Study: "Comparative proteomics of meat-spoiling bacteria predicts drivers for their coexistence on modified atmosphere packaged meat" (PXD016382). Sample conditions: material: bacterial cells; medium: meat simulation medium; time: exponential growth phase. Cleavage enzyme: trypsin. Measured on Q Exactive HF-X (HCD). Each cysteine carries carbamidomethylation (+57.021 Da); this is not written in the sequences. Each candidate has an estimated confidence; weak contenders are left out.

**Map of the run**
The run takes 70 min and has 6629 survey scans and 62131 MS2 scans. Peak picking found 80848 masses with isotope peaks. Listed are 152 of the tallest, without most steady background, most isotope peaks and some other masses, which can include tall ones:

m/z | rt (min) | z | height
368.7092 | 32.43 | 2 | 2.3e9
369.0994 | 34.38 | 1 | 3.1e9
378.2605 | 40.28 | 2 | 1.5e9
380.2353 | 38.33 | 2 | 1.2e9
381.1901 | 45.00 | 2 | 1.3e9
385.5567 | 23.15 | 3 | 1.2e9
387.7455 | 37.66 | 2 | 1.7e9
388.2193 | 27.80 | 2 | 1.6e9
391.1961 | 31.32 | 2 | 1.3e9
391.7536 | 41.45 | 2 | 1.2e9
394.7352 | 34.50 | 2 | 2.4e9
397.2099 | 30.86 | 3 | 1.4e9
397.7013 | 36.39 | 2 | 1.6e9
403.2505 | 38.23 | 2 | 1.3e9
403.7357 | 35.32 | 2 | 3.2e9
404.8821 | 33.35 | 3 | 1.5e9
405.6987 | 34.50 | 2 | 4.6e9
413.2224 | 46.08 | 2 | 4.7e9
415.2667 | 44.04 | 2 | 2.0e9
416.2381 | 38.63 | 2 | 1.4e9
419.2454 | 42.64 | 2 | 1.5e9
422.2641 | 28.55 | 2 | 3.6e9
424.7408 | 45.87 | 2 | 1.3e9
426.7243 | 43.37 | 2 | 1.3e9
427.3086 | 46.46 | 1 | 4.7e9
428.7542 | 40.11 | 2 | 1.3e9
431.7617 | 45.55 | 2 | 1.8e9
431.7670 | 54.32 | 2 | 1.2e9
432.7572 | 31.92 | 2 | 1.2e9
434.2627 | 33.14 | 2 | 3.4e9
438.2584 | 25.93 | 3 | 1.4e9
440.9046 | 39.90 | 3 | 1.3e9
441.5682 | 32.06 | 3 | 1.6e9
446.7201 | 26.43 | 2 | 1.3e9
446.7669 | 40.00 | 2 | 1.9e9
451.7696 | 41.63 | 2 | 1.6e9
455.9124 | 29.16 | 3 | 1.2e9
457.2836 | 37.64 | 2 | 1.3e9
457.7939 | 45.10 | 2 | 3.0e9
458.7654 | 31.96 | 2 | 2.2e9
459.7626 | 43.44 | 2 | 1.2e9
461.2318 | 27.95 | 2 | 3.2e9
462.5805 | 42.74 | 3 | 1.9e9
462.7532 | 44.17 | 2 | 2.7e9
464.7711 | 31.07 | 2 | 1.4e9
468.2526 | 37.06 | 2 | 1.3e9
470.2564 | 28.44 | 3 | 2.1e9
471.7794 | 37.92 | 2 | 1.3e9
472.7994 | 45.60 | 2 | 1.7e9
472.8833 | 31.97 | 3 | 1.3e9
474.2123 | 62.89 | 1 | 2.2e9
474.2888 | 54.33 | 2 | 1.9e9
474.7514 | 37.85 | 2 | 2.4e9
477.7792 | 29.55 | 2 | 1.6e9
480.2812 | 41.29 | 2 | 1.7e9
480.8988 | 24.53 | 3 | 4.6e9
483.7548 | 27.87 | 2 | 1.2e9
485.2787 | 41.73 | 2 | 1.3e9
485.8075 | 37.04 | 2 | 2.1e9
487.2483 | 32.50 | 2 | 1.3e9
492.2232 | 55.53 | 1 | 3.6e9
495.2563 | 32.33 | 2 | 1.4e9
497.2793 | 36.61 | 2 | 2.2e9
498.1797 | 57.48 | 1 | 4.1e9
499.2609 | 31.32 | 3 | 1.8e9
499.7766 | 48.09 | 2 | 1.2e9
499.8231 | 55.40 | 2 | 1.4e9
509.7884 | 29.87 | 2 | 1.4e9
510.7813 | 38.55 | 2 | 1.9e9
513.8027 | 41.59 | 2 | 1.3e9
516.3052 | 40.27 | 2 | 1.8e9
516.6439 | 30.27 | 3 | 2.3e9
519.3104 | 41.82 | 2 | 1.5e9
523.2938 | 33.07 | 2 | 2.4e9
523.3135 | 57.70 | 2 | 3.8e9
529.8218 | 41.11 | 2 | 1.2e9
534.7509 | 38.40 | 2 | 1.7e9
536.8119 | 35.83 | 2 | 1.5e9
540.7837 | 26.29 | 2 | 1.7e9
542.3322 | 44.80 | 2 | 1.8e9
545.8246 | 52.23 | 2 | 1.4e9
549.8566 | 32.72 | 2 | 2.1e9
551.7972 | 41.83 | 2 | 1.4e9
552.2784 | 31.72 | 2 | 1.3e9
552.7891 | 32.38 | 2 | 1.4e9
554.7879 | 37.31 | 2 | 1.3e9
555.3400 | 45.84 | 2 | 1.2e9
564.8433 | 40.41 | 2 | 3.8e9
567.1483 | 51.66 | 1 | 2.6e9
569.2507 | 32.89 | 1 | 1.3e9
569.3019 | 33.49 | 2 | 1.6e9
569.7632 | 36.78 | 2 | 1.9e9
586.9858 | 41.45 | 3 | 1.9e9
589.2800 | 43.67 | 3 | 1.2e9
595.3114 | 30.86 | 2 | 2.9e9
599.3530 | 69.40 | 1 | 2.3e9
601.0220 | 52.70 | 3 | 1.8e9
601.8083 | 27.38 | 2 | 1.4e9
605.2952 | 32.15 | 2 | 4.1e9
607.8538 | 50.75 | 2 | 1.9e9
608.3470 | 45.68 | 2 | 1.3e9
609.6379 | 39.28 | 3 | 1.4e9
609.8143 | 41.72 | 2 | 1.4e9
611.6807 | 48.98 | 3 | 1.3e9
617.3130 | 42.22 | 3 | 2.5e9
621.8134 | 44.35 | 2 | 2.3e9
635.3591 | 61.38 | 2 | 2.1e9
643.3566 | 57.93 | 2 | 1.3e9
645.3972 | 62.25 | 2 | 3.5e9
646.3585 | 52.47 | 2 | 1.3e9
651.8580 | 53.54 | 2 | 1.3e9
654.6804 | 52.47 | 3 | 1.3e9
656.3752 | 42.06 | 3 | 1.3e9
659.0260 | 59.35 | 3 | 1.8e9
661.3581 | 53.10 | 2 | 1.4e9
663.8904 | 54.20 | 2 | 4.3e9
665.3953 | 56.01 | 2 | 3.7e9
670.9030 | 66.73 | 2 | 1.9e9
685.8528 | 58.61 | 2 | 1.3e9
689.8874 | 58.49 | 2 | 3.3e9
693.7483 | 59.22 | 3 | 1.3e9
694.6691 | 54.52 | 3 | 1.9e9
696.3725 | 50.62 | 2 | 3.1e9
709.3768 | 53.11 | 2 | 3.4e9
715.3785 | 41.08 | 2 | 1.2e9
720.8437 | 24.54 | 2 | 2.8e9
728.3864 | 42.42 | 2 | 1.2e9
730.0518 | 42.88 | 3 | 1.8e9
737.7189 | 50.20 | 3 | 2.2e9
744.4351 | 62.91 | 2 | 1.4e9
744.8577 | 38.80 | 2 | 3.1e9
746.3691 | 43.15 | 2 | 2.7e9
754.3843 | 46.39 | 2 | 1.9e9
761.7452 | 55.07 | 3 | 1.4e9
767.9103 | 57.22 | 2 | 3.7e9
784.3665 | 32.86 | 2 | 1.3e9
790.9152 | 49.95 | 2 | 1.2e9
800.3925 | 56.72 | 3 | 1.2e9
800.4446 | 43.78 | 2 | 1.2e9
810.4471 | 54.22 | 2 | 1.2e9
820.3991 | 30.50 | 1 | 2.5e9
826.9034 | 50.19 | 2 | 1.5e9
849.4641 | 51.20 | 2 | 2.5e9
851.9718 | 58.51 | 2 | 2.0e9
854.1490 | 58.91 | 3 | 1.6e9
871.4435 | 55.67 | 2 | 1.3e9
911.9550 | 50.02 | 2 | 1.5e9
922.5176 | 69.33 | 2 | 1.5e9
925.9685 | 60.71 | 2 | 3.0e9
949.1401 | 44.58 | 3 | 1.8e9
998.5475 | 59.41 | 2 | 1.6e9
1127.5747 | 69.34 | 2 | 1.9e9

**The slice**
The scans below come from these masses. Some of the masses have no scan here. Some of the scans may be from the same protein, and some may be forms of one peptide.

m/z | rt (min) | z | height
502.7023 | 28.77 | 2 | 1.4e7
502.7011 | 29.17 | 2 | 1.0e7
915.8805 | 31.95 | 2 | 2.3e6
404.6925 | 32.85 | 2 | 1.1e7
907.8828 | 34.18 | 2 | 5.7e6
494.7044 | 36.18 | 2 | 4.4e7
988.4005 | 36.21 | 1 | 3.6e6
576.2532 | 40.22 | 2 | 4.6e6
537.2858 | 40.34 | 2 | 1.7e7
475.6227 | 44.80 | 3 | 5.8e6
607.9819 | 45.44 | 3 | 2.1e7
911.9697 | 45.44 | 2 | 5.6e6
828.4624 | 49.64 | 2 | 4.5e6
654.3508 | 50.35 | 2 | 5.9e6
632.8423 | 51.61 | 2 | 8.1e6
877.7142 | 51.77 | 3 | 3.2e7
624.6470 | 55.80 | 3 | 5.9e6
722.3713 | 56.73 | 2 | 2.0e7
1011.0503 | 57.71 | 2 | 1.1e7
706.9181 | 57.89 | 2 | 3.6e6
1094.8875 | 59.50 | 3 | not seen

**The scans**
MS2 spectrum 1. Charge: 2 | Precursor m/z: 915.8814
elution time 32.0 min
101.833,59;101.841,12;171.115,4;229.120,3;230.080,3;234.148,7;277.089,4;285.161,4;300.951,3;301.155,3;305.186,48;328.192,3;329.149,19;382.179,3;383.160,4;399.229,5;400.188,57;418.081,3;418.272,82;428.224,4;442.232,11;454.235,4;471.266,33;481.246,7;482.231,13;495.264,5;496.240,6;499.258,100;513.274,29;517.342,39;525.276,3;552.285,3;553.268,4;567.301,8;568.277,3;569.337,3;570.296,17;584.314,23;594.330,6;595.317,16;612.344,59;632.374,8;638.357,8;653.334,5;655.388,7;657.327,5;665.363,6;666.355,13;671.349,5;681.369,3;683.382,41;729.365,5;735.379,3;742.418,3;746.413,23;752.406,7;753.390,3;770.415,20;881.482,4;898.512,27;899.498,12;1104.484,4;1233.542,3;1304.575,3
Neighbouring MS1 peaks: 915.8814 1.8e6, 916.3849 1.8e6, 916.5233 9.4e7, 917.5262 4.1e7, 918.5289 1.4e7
Proposed peptide: M(+15.99)ESYAETCNPDDVQR (confidence 0.90)
Source protein: 6-phospho-beta-glucosidase (RAK27_12910, A0AAW9K7Z4)
Fragment ions:
729.37: y6
1104.48: y9
1304.58: y11
277.09: b2
499.26: y4-H2O

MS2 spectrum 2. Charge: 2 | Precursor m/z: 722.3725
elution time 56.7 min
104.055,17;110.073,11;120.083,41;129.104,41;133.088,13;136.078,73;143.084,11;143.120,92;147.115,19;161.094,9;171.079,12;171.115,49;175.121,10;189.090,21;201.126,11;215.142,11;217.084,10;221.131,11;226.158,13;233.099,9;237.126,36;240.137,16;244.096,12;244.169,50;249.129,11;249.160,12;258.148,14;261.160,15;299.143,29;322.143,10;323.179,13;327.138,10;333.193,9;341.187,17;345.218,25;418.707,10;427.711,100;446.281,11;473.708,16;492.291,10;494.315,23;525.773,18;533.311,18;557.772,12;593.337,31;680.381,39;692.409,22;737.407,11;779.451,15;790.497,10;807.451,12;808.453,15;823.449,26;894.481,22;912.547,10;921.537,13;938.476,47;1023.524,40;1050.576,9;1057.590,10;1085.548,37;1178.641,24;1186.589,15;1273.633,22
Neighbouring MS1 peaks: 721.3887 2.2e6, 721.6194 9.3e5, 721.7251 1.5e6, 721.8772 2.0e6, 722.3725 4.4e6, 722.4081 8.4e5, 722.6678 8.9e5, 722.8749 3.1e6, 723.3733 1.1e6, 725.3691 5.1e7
Proposed peptide: GLSTFDMVTFTPK (confidence 0.99)
Source protein: 6-phospho-beta-glucosidase (RAK27_12910, A0AAW9K7Z4)
Fragment ions:
147.12: y1
244.17: y2
345.22: y3
492.29: y4
593.34: y5
692.41: y6
823.45: y7
938.48: y8
1085.55: y9
1186.59: y10
1273.63: y11
171.12: b2
258.15: b3
129.10: y1-H2O
226.16: y2-H2O
240.14: b3-H2O
341.19: b4-H2O
143.12: a2
104.06: imm(M)
120.08: imm(F)

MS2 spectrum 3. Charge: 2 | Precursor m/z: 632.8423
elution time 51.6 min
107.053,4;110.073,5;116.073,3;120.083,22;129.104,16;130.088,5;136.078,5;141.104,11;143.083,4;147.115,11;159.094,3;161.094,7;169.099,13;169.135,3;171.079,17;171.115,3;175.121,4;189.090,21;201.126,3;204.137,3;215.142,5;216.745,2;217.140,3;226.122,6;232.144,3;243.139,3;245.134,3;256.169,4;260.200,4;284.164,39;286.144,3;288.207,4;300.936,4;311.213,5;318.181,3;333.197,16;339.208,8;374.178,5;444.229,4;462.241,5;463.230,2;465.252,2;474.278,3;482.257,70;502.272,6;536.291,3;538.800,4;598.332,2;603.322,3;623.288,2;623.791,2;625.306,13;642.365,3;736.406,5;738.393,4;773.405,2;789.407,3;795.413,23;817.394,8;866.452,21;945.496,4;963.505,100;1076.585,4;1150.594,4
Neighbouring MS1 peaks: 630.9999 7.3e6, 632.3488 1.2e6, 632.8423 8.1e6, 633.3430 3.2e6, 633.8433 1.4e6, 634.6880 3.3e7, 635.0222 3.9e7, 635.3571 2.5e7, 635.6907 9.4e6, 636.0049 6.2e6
Proposed peptide: STIPAGLYEWK (confidence 0.99)
Source protein: Ribonucleoside-diphosphate reductase (nrdE, A0AAW9JVT6)
Fragment ions:
147.12: y1
333.20: y2
462.24: y3
625.31: y4
738.39: y5
795.41: y6
866.45: y7
963.51: y8
482.26: y8++
1076.59: y9
538.80: y9++
189.09: b2
129.10: y1-H2O
130.09: y1-NH3
444.23: y3-H2O
945.50: y8-H2O
171.08: b2-H2O
284.16: b3-H2O
161.09: a2
141.10: internal-PA-CO
169.10: internal-PA
215.14: internal-TI
226.12: internal-PAG
339.21: internal-IPAG
502.27: internal-PAGLY
136.08: imm(Y)
159.09: imm(W)
Probable co-eluting peptide: IGDELSIAFGNK, 2+, precursor 632.34. Ions: b2 171.12, b3 286.14, y3 318.18, y4 465.25, y5 536.29, y7 736.41, y11 1150.59

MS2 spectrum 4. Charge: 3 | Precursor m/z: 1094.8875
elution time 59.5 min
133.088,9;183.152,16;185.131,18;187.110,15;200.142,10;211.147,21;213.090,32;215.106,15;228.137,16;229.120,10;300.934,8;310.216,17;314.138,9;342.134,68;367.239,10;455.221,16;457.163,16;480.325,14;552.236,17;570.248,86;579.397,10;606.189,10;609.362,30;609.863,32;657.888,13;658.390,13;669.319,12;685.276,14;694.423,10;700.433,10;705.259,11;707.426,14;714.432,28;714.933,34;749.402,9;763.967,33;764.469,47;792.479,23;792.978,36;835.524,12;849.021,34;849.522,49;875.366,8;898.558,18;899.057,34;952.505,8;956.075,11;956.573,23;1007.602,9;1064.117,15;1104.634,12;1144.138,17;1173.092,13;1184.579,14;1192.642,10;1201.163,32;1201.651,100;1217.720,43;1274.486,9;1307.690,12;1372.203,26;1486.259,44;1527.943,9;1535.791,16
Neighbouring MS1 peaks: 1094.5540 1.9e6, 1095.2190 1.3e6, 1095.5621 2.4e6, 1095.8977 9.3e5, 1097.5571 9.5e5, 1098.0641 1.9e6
Proposed peptide: unknown

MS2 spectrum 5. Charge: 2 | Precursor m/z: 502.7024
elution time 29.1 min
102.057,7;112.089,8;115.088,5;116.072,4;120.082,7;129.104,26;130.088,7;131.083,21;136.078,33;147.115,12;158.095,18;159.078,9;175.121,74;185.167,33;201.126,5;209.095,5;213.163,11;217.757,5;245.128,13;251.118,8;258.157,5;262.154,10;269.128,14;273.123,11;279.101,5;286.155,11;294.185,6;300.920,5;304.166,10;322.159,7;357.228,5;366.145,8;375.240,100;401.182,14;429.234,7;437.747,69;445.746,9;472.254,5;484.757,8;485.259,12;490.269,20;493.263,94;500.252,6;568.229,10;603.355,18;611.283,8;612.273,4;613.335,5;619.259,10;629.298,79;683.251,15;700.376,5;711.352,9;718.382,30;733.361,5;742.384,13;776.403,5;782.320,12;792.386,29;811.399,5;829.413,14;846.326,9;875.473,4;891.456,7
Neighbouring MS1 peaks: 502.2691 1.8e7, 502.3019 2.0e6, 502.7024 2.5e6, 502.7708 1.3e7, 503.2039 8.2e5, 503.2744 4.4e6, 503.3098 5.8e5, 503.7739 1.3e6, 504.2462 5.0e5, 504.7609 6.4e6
Proposed peptide: SAYDMDM(+15.99)R (confidence 0.90) / SAYDM(+15.99)DMR (confidence 0.10)
Same sequence; the site is what is uncertain.
Source protein: Ribonucleoside-diphosphate reductase (nrdE, A0AAW9JVT6)
Fragment ions under the best match:
175.12: y1
322.16: y2
568.23: y4
683.25: y5
846.33: y6
159.08: b2
158.10: y1-NH3
619.26: y5-CH4SO
782.32: y6-CH4SO
131.08: a2
112.09: imm(R-NH3)
136.08: imm(Y)
Probable co-eluting peptide: ERDIDLSR, 2+, precursor 502.27. Ions: y2 262.15, b2 286.16, y3 375.24, b3 401.18, y4 490.27, y5 603.36, b5 629.30, y6 718.38, b6 742.38, b7 829.41

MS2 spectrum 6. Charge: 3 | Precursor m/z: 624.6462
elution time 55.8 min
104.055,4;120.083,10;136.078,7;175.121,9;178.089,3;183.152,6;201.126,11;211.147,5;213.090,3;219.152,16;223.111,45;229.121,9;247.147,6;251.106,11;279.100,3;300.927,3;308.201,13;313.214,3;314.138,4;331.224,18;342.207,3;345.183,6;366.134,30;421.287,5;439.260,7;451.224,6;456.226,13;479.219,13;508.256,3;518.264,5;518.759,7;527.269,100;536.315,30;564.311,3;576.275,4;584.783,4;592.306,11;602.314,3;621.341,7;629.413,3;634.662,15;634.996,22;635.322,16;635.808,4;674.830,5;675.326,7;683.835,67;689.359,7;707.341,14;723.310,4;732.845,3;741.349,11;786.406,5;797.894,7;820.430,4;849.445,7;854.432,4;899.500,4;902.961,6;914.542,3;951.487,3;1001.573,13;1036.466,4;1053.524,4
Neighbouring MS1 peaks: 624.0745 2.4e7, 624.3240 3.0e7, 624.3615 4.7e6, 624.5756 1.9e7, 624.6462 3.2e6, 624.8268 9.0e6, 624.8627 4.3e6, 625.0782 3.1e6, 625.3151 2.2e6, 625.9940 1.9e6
Proposed peptide: AGHEIIPDSMIGCMLAR picked at isotope +1 (confidence 0.65)
Source protein: 6-phospho-beta-glucosidase (RAK27_12910, A0AAW9K7Z4), if the peptide is right
Fragment ions:
175.12: y1
707.34: y6
820.43: y7
951.49: y8
508.26: b5
621.34: b6
602.31: b12-H2O++
104.06: imm(M)

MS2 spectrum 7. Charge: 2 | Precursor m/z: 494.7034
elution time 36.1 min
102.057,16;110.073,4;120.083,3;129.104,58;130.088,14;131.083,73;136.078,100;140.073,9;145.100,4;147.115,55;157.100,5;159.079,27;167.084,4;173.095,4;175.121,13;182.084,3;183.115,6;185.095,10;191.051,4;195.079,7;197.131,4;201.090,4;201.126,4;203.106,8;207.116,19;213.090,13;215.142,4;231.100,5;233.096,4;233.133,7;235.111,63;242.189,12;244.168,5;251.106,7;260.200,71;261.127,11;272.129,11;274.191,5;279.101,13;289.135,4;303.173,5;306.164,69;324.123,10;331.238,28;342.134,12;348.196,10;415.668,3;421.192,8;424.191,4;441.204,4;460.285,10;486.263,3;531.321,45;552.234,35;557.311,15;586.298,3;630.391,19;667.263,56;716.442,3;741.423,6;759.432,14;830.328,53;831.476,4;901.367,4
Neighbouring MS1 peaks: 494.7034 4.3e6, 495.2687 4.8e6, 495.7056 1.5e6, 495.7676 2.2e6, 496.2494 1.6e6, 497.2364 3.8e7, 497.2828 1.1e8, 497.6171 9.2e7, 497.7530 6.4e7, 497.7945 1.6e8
Relative to scan 5, this peptide measures about 16.00 Da lighter. The peaks in common include scan 5's b2 and y1. Shifted by that mass: scan 5's y2 to 306.16, y4 to 552.23, y5 to 667.26, y6 to 830.33.
Proposed peptide: SAYDMDMR (confidence 0.99)
Source protein: Ribonucleoside-diphosphate reductase (nrdE, A0AAW9JVT6)
Fragment ions:
175.12: y1
306.16: y2
421.19: y3
552.23: y4
667.26: y5
830.33: y6
415.67: y6++
901.37: y7
159.08: b2
289.14: y2-NH3
131.08: a2
136.08: imm(Y)
Probable co-eluting peptide: ETEVAEALK, 2+, precursor 495.27. Ions: y1 147.12, b2 231.10, y2 260.20, y3 331.24, y4 460.29, y5 531.32, y6 630.39, y7 759.43

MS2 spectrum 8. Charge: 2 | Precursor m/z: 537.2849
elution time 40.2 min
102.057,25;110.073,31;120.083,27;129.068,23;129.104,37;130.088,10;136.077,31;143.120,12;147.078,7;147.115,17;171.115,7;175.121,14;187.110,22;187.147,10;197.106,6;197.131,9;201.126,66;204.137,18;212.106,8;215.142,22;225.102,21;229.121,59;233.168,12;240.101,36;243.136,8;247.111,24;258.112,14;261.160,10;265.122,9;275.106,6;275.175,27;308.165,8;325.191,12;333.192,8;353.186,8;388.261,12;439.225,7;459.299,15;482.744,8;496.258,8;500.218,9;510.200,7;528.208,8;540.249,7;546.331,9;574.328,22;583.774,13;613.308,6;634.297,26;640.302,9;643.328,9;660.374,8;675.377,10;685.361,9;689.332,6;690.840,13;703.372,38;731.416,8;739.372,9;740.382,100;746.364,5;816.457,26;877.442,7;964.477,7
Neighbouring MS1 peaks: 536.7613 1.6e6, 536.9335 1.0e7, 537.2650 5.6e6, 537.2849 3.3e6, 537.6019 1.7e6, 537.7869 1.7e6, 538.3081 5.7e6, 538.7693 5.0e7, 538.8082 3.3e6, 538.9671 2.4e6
Proposed peptide: EQIEDALAGK (confidence 0.99)
Source protein: 6-phospho-beta-glucosidase (RAK27_12910, A0AAW9K7Z4)
Fragment ions:
147.12: y1
204.14: y2
275.18: y3
388.26: y4
459.30: y5
574.33: y6
703.37: y7
816.46: y8
258.11: b2
129.10: y1-H2O
130.09: y1-NH3
187.11: y2-NH3
685.36: y7-H2O
240.10: b2-H2O
353.19: b3-H2O
102.06: a1
Probable co-eluting peptide: VEITSDSHPFYTGR, 3+, precursor 536.93. Ions: y1 175.12, b2 229.12, y3 333.19, y4 496.26, y5 643.33, y6 740.38, y7 877.44, y8 964.48

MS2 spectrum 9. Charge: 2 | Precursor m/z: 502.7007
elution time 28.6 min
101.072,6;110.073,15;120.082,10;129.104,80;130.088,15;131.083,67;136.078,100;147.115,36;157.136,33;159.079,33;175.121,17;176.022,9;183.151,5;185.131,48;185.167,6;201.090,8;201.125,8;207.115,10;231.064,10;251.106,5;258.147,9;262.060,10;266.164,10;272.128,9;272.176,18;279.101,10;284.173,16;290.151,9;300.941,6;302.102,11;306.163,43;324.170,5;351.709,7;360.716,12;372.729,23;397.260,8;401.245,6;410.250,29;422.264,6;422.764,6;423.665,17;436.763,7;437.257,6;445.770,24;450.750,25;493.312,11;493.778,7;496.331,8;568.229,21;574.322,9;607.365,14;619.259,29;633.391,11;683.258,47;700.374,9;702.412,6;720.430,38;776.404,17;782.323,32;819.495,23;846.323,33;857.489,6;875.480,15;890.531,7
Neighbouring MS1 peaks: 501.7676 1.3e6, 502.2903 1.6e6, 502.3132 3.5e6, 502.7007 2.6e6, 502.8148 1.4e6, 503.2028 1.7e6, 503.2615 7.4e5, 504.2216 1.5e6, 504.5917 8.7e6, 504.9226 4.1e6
The same precursor as scan 5 and at about the same time. A modification may sit on another residue here, which would move the fragments between the two sites. Shared peaks include scan 5's b2, y1, y4, y5 and y6.
Proposed peptide: SAYDM(+15.99)DMR (confidence 0.98)
Source protein: Ribonucleoside-diphosphate reductase (nrdE, A0AAW9JVT6)
Fragment ions:
175.12: y1
306.16: y2
568.23: y4
683.26: y5
846.32: y6
423.67: y6++
159.08: b2
619.26: y5-CH4SO
782.32: y6-CH4SO
131.08: a2
136.08: imm(Y)

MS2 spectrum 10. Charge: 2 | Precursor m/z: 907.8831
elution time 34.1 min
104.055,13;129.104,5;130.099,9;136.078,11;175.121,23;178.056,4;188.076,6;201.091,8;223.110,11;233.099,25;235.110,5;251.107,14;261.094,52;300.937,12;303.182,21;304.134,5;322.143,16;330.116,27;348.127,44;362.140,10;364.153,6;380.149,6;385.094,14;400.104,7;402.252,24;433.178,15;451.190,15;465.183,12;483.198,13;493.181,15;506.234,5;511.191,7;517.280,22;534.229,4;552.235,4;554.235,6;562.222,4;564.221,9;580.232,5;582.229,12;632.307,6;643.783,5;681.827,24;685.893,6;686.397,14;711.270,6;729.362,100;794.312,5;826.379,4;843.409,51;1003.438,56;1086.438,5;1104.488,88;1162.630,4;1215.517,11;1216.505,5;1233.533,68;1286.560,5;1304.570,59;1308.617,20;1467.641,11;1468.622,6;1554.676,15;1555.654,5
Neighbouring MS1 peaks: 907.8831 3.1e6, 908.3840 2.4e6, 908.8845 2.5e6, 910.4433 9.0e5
Compared with scan 1, this peptide measures about 16.00 Da lighter. Shared peaks include that scan's y6, y9 and y11. Shifted by that mass: that scan's b2 to 261.09.
Proposed peptide: MESYAETCNPDDVQR (confidence 0.99)
Source protein: 6-phospho-beta-glucosidase (RAK27_12910, A0AAW9K7Z4)
Fragment ions:
175.12: y1
303.18: y2
402.25: y3
517.28: y4
632.31: y5
729.36: y6
843.41: y7
1003.44: y8
1104.49: y9
1233.53: y10
1304.57: y11
1467.64: y12
1554.68: y13
261.09: b2
348.13: b3
511.19: b4
582.23: b5
711.27: b6
826.38: y7-NH3
1215.52: y10-H2O
1216.51: y10-NH3
1286.56: y11-H2O
643.78: y11-H2O++
330.12: b3-H2O
493.18: b4-H2O
564.22: b5-H2O
794.31: b7-H2O
233.10: a2
483.20: a4
554.24: a5
201.09: internal-AE
223.11: internal-SY-CO
235.11: internal-YA
251.11: internal-SY
304.13: internal-SYA-H2O
322.14: internal-SYA
362.14: internal-ESY-H2O
364.15: internal-YAE
380.15: internal-ESY
451.19: internal-ESYA
104.06: imm(M)
136.08: imm(Y)

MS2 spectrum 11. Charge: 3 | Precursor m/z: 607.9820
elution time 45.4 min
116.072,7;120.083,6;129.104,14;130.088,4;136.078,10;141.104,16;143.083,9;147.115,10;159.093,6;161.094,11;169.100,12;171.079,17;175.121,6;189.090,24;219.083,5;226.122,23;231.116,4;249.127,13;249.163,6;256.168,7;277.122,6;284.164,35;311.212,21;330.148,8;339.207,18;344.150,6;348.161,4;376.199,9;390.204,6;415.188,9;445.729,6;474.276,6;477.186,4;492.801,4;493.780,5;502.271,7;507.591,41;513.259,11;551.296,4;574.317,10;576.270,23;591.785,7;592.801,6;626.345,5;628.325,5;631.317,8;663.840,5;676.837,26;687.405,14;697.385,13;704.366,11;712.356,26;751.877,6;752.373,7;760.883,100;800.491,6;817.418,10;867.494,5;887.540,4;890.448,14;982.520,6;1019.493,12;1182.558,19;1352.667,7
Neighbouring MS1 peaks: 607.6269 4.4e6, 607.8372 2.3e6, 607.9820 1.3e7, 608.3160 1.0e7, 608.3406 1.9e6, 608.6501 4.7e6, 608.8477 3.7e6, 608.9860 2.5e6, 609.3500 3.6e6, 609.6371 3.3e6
Compared with scan 3, the neutral mass is about 557.25 Da heavier. The peaks in common include that scan's b2 and y1. Moved by the same mass, divided by the ion's charge: scan 3's y2 to 890.45 (y7 here), y3 to 1019.49 (y8 here), y4 to 1182.56 (y9 here), y6 to 1352.67 (y11 here), y8++ to 760.88 (y13++ here).
Proposed peptide: STIPAGLYEWKGENEK (confidence 0.99)
Source protein: Ribonucleoside-diphosphate reductase (nrdE, A0AAW9JVT6)
Fragment ions:
147.12: y1
390.20: y3
576.27: y5
704.37: y6
890.45: y7
445.73: y7++
1019.49: y8
1182.56: y9
591.79: y9++
1352.67: y11
676.84: y11++
712.36: y12++
760.88: y13++
507.59: y13+++
189.09: b2
129.10: y1-H2O
130.09: y1-NH3
751.88: y13-H2O++
752.37: y13-NH3++
171.08: b2-H2O
284.16: b3-H2O
161.09: a2
141.10: internal-PA-CO
169.10: internal-PA
226.12: internal-PAG
339.21: internal-IPAG
502.27: internal-PAGLY
631.32: internal-PAGLYE
136.08: imm(Y)
159.09: imm(W)
Probable co-eluting peptide: LDDAIIHYVR, 2+, precursor 607.84. Ions: y1 175.12, b3 344.15, b4 415.19, y4 574.32, y5 687.41, y6 800.49

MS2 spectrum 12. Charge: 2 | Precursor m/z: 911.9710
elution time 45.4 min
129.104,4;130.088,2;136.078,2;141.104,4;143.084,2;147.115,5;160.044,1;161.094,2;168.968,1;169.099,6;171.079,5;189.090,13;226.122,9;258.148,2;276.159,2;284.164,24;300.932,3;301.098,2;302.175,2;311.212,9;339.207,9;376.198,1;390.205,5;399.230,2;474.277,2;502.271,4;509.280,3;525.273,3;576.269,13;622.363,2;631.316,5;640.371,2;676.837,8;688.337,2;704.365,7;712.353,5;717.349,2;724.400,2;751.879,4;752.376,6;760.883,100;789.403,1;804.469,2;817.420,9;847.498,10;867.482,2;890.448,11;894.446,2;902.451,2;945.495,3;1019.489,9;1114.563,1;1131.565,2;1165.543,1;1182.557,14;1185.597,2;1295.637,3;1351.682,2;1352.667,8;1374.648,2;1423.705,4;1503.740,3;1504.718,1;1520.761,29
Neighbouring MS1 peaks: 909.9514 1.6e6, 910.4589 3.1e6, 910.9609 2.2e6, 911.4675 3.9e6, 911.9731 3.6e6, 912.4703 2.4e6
Proposed peptide: STIPAGLYEWKGENEK picked at isotope +1 (confidence 0.99)
Source protein: Ribonucleoside-diphosphate reductase (nrdE, A0AAW9JVT6)
Fragment ions:
147.12: y1
276.16: y2
390.21: y3
576.27: y5
704.37: y6
890.45: y7
1019.49: y8
1182.56: y9
1295.64: y10
1352.67: y11
676.84: y11++
1423.71: y12
712.35: y12++
1520.76: y13
760.88: y13++
817.42: y14++
189.09: b2
302.18: b3
399.23: b4
640.37: b7
129.10: y1-H2O
130.09: y1-NH3
258.15: y2-H2O
1165.54: y9-NH3
1503.74: y13-NH3
751.88: y13-H2O++
752.38: y13-NH3++
171.08: b2-H2O
284.16: b3-H2O
509.28: b6-H2O
622.36: b7-H2O
161.09: a2
141.10: internal-PA-CO
169.10: internal-PA
226.12: internal-PAG
339.21: internal-IPAG
502.27: internal-PAGLY
631.32: internal-PAGLYE
136.08: imm(Y)

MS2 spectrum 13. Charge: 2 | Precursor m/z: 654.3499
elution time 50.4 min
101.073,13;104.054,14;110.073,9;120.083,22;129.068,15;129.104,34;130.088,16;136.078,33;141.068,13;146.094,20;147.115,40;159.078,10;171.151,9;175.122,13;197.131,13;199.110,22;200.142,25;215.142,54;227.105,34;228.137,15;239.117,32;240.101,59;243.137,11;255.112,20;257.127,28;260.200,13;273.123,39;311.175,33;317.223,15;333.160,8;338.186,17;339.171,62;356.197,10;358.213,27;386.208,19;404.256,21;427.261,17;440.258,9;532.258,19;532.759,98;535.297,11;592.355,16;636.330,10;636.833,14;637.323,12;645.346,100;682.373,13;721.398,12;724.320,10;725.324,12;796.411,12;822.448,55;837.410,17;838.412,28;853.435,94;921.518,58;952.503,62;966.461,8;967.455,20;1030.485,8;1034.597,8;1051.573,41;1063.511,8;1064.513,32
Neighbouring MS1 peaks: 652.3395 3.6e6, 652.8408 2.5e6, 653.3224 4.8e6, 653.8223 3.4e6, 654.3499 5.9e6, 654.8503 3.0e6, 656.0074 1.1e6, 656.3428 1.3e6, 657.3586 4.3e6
Proposed peptide: QQVVGNFMSGLK (confidence 0.99)
Source protein: 6-phospho-beta-glucosidase (RAK27_12910, A0AAW9K7Z4)
Fragment ions:
147.12: y1
260.20: y2
317.22: y3
404.26: y4
535.30: y5
682.37: y6
796.41: y7
853.44: y8
952.50: y9
1051.57: y10
257.13: b2
356.20: b3
129.10: y1-H2O
130.09: y1-NH3
239.12: b2-H2O
240.10: b2-NH3
338.19: b3-H2O
339.17: b3-NH3
1030.49: b10-H2O
101.07: a1
645.35: precursor-H2O++
200.14: internal-QV-CO
228.14: internal-QV
104.05: imm(M)
120.08: imm(F)
Probable co-eluting peptide: GTNIVTEGFQLK, 2+, precursor 653.86. Ions: b2 159.08, b3 273.12, b4 386.21, y5 592.36, y6 721.40, y7 822.45, y8 921.52, y9 1034.60

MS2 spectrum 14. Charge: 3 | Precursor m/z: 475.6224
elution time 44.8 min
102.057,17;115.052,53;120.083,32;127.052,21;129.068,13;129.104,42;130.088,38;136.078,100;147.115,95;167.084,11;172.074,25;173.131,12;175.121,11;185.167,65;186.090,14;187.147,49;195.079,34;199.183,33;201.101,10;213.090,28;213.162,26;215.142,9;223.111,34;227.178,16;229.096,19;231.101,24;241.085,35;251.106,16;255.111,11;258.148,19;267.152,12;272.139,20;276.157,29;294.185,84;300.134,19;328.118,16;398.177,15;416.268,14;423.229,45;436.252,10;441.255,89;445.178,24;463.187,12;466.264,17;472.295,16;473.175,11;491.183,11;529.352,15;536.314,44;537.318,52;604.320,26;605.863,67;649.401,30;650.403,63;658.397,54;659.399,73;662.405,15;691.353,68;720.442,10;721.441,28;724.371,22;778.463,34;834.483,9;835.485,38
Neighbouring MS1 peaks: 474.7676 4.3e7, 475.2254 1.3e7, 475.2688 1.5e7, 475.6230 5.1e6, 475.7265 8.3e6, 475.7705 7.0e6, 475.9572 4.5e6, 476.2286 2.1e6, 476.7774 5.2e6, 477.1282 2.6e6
Proposed peptide: no peptide assigned

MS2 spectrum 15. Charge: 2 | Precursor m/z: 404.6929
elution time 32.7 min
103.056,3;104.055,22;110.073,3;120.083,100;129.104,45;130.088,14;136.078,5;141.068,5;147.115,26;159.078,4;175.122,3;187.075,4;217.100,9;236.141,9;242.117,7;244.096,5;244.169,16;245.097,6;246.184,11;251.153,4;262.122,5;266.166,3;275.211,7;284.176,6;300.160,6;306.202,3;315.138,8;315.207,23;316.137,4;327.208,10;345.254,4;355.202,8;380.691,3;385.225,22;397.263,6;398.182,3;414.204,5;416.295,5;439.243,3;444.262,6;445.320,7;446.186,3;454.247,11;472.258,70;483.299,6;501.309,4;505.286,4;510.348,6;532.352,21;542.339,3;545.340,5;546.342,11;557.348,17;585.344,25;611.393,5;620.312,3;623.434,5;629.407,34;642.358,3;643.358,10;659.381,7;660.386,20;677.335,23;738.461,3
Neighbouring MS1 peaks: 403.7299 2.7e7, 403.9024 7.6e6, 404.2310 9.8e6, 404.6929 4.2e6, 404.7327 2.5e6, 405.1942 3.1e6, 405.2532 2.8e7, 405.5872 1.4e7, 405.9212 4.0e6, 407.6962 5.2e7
Proposed peptide: MGDNFPK (confidence 0.99)
Source protein: 6-phospho-beta-glucosidase (RAK27_12910, A0AAW9K7Z4)
Fragment ions:
147.12: y1
244.17: y2
505.29: y4
620.31: y5
677.34: y6
129.10: y1-H2O
130.09: y1-NH3
104.06: imm(M)
120.08: imm(F)

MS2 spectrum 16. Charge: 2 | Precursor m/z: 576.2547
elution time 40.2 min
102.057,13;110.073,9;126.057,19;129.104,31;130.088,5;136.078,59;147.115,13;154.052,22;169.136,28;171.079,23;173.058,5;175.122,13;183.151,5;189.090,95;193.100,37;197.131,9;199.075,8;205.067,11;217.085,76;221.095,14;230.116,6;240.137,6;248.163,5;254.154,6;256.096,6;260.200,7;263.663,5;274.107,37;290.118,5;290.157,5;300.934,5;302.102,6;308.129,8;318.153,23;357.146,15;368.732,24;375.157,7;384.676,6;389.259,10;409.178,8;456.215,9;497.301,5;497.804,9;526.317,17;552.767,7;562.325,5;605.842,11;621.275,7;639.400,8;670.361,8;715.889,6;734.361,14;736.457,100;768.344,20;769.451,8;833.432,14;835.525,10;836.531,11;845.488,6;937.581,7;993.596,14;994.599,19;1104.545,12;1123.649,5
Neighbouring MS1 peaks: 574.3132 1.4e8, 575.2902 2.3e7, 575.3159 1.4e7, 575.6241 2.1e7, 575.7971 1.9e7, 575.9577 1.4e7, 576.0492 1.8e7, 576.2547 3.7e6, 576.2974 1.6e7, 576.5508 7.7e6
Proposed peptide: GYYPSYMDR (confidence 0.85)
Source protein: 6-phospho-beta-glucosidase (RAK27_12910, A0AAW9K7Z4)
Fragment ions:
175.12: y1
768.34: y6
384.68: y6++
221.10: b2
193.10: a2
136.08: imm(Y)

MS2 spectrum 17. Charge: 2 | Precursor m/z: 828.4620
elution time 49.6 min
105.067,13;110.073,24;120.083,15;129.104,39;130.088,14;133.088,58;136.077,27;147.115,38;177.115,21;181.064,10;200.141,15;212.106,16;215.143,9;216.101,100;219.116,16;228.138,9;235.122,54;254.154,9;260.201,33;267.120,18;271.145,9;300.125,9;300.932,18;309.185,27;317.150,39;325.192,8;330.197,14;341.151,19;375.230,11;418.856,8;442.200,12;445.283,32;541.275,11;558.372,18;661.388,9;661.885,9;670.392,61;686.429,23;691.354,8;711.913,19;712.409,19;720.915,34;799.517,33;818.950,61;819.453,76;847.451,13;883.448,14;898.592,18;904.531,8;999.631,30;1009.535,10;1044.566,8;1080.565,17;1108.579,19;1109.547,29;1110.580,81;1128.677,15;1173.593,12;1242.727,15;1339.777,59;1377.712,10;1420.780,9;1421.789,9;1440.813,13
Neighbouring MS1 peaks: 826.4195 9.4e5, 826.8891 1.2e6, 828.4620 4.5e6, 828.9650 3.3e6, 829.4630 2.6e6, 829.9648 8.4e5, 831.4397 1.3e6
Proposed peptide: SQTPNETVIQIGQLK (confidence 0.99)
Source protein: Heme response regulator HssR (RAK27_06165, A0AAW9JP44)
Fragment ions:
147.12: y1
260.20: y2
445.28: y4
558.37: y5
686.43: y6
799.52: y7
898.59: y8
999.63: y9
1128.68: y10
1242.73: y11
1339.78: y12
670.39: y12++
1440.81: y13
720.92: y13++
216.10: b2
317.15: b3
129.10: y1-H2O
130.09: y1-NH3
661.39: y12-H2O++
661.89: y12-NH3++
711.91: y13-H2O++
712.41: y13-NH3++
300.13: b3-NH3
819.45: precursor-H2O++
212.11: internal-PN
341.15: internal-PNE
442.20: internal-TPNE

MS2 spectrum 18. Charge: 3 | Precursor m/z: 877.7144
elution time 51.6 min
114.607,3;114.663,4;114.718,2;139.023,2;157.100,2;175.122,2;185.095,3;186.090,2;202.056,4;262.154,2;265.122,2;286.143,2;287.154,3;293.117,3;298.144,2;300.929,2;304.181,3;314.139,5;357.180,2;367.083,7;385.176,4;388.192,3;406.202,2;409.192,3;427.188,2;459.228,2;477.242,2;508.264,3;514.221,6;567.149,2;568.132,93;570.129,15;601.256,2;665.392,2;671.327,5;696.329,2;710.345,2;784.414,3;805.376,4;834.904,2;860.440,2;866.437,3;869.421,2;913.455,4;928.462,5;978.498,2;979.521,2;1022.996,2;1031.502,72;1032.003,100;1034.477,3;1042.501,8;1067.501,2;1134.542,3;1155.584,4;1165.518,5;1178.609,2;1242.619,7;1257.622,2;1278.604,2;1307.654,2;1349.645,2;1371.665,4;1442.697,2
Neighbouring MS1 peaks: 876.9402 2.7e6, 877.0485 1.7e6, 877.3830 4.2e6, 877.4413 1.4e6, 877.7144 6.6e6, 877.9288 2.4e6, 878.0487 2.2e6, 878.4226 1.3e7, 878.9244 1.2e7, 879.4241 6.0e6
Proposed peptide: no confident match

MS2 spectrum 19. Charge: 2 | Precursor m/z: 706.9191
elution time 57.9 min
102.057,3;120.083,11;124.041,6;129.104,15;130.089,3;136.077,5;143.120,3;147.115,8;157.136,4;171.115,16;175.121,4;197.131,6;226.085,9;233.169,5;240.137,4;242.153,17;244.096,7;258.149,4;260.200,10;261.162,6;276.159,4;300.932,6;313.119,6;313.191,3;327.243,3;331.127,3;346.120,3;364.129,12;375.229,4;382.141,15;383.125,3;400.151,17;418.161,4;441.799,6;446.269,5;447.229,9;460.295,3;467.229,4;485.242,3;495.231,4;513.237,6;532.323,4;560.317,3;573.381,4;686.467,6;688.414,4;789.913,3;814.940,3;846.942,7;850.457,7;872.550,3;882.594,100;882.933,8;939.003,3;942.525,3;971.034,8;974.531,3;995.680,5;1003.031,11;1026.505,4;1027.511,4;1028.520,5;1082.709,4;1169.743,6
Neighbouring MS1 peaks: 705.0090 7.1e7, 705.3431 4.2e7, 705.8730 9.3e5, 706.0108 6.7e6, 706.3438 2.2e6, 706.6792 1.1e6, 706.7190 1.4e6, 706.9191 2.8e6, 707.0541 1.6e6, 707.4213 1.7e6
Proposed peptide: ENSSIPVILLTAR (confidence 0.99)
Source protein: Heme response regulator HssR (RAK27_06165, A0AAW9JP44)
Fragment ions:
175.12: y1
460.30: y4
573.38: y5
686.47: y6
882.59: y8
441.80: y8++
995.68: y9
1082.71: y10
1169.74: y11
244.10: b2
331.13: b3
418.16: b4
226.09: b2-H2O
313.12: b3-H2O
400.15: b4-H2O
513.24: b5-H2O
102.06: a1
197.13: internal-PV

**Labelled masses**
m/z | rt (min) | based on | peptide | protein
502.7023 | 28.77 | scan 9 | SAYDM(+15.99)DMR | nrdE
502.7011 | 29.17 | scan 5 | SAYDMDM(+15.99)R (site uncertain) | nrdE
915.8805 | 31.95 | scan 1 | M(+15.99)ESYAETCNPDDVQR | 6-phospho-beta-glucosidase (A0AAW9K7Z4)
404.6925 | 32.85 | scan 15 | MGDNFPK | 6-phospho-beta-glucosidase (A0AAW9K7Z4)
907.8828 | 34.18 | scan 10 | MESYAETCNPDDVQR | 6-phospho-beta-glucosidase (A0AAW9K7Z4)
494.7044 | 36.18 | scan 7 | SAYDMDMR | nrdE
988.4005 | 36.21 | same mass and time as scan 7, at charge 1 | SAYDMDMR | nrdE
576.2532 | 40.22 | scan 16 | GYYPSYMDR | 6-phospho-beta-glucosidase (A0AAW9K7Z4)
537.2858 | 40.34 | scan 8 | EQIEDALAGK | 6-phospho-beta-glucosidase (A0AAW9K7Z4)
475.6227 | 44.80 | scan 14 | unlabelled | -
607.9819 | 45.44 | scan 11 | STIPAGLYEWKGENEK | nrdE
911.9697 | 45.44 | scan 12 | STIPAGLYEWKGENEK picked at isotope +1 | nrdE
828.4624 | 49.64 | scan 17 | SQTPNETVIQIGQLK | Heme response regulator HssR (A0AAW9JP44)
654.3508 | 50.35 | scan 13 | QQVVGNFMSGLK | 6-phospho-beta-glucosidase (A0AAW9K7Z4)
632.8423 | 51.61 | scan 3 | STIPAGLYEWK | nrdE
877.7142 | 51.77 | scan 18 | unlabelled | -
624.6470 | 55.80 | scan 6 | AGHEIIPDSMIGCMLAR picked at isotope +1 (uncertain) | 6-phospho-beta-glucosidase (A0AAW9K7Z4), if the peptide is right
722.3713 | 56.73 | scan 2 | GLSTFDMVTFTPK | 6-phospho-beta-glucosidase (A0AAW9K7Z4)
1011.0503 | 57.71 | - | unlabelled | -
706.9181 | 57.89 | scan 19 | ENSSIPVILLTAR | Heme response regulator HssR (A0AAW9JP44)
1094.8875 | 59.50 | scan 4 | unlabelled | -

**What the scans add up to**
- Scans 1, 2, 8, 10, 13, 15 and 16: 6 peptides of 6-phospho-beta-glucosidase (RAK27_12910, A0AAW9K7Z4). These scans cover residues 32-44, 58-74, 251-265, 283-291 and 335-346 of its 485 residues. Scan 6 may belong here too.
- Scans 3, 5, 7, 9, 11 and 12: 3 peptides of Ribonucleoside-diphosphate reductase (nrdE, A0AAW9JVT6). These scans cover residues 633-640 and 665-680 of its 724 residues.
- Scans 17 and 19: 2 peptides of Heme response regulator HssR (RAK27_06165, A0AAW9JP44). These scans cover residues 69-81 and 119-133 of its 223 residues.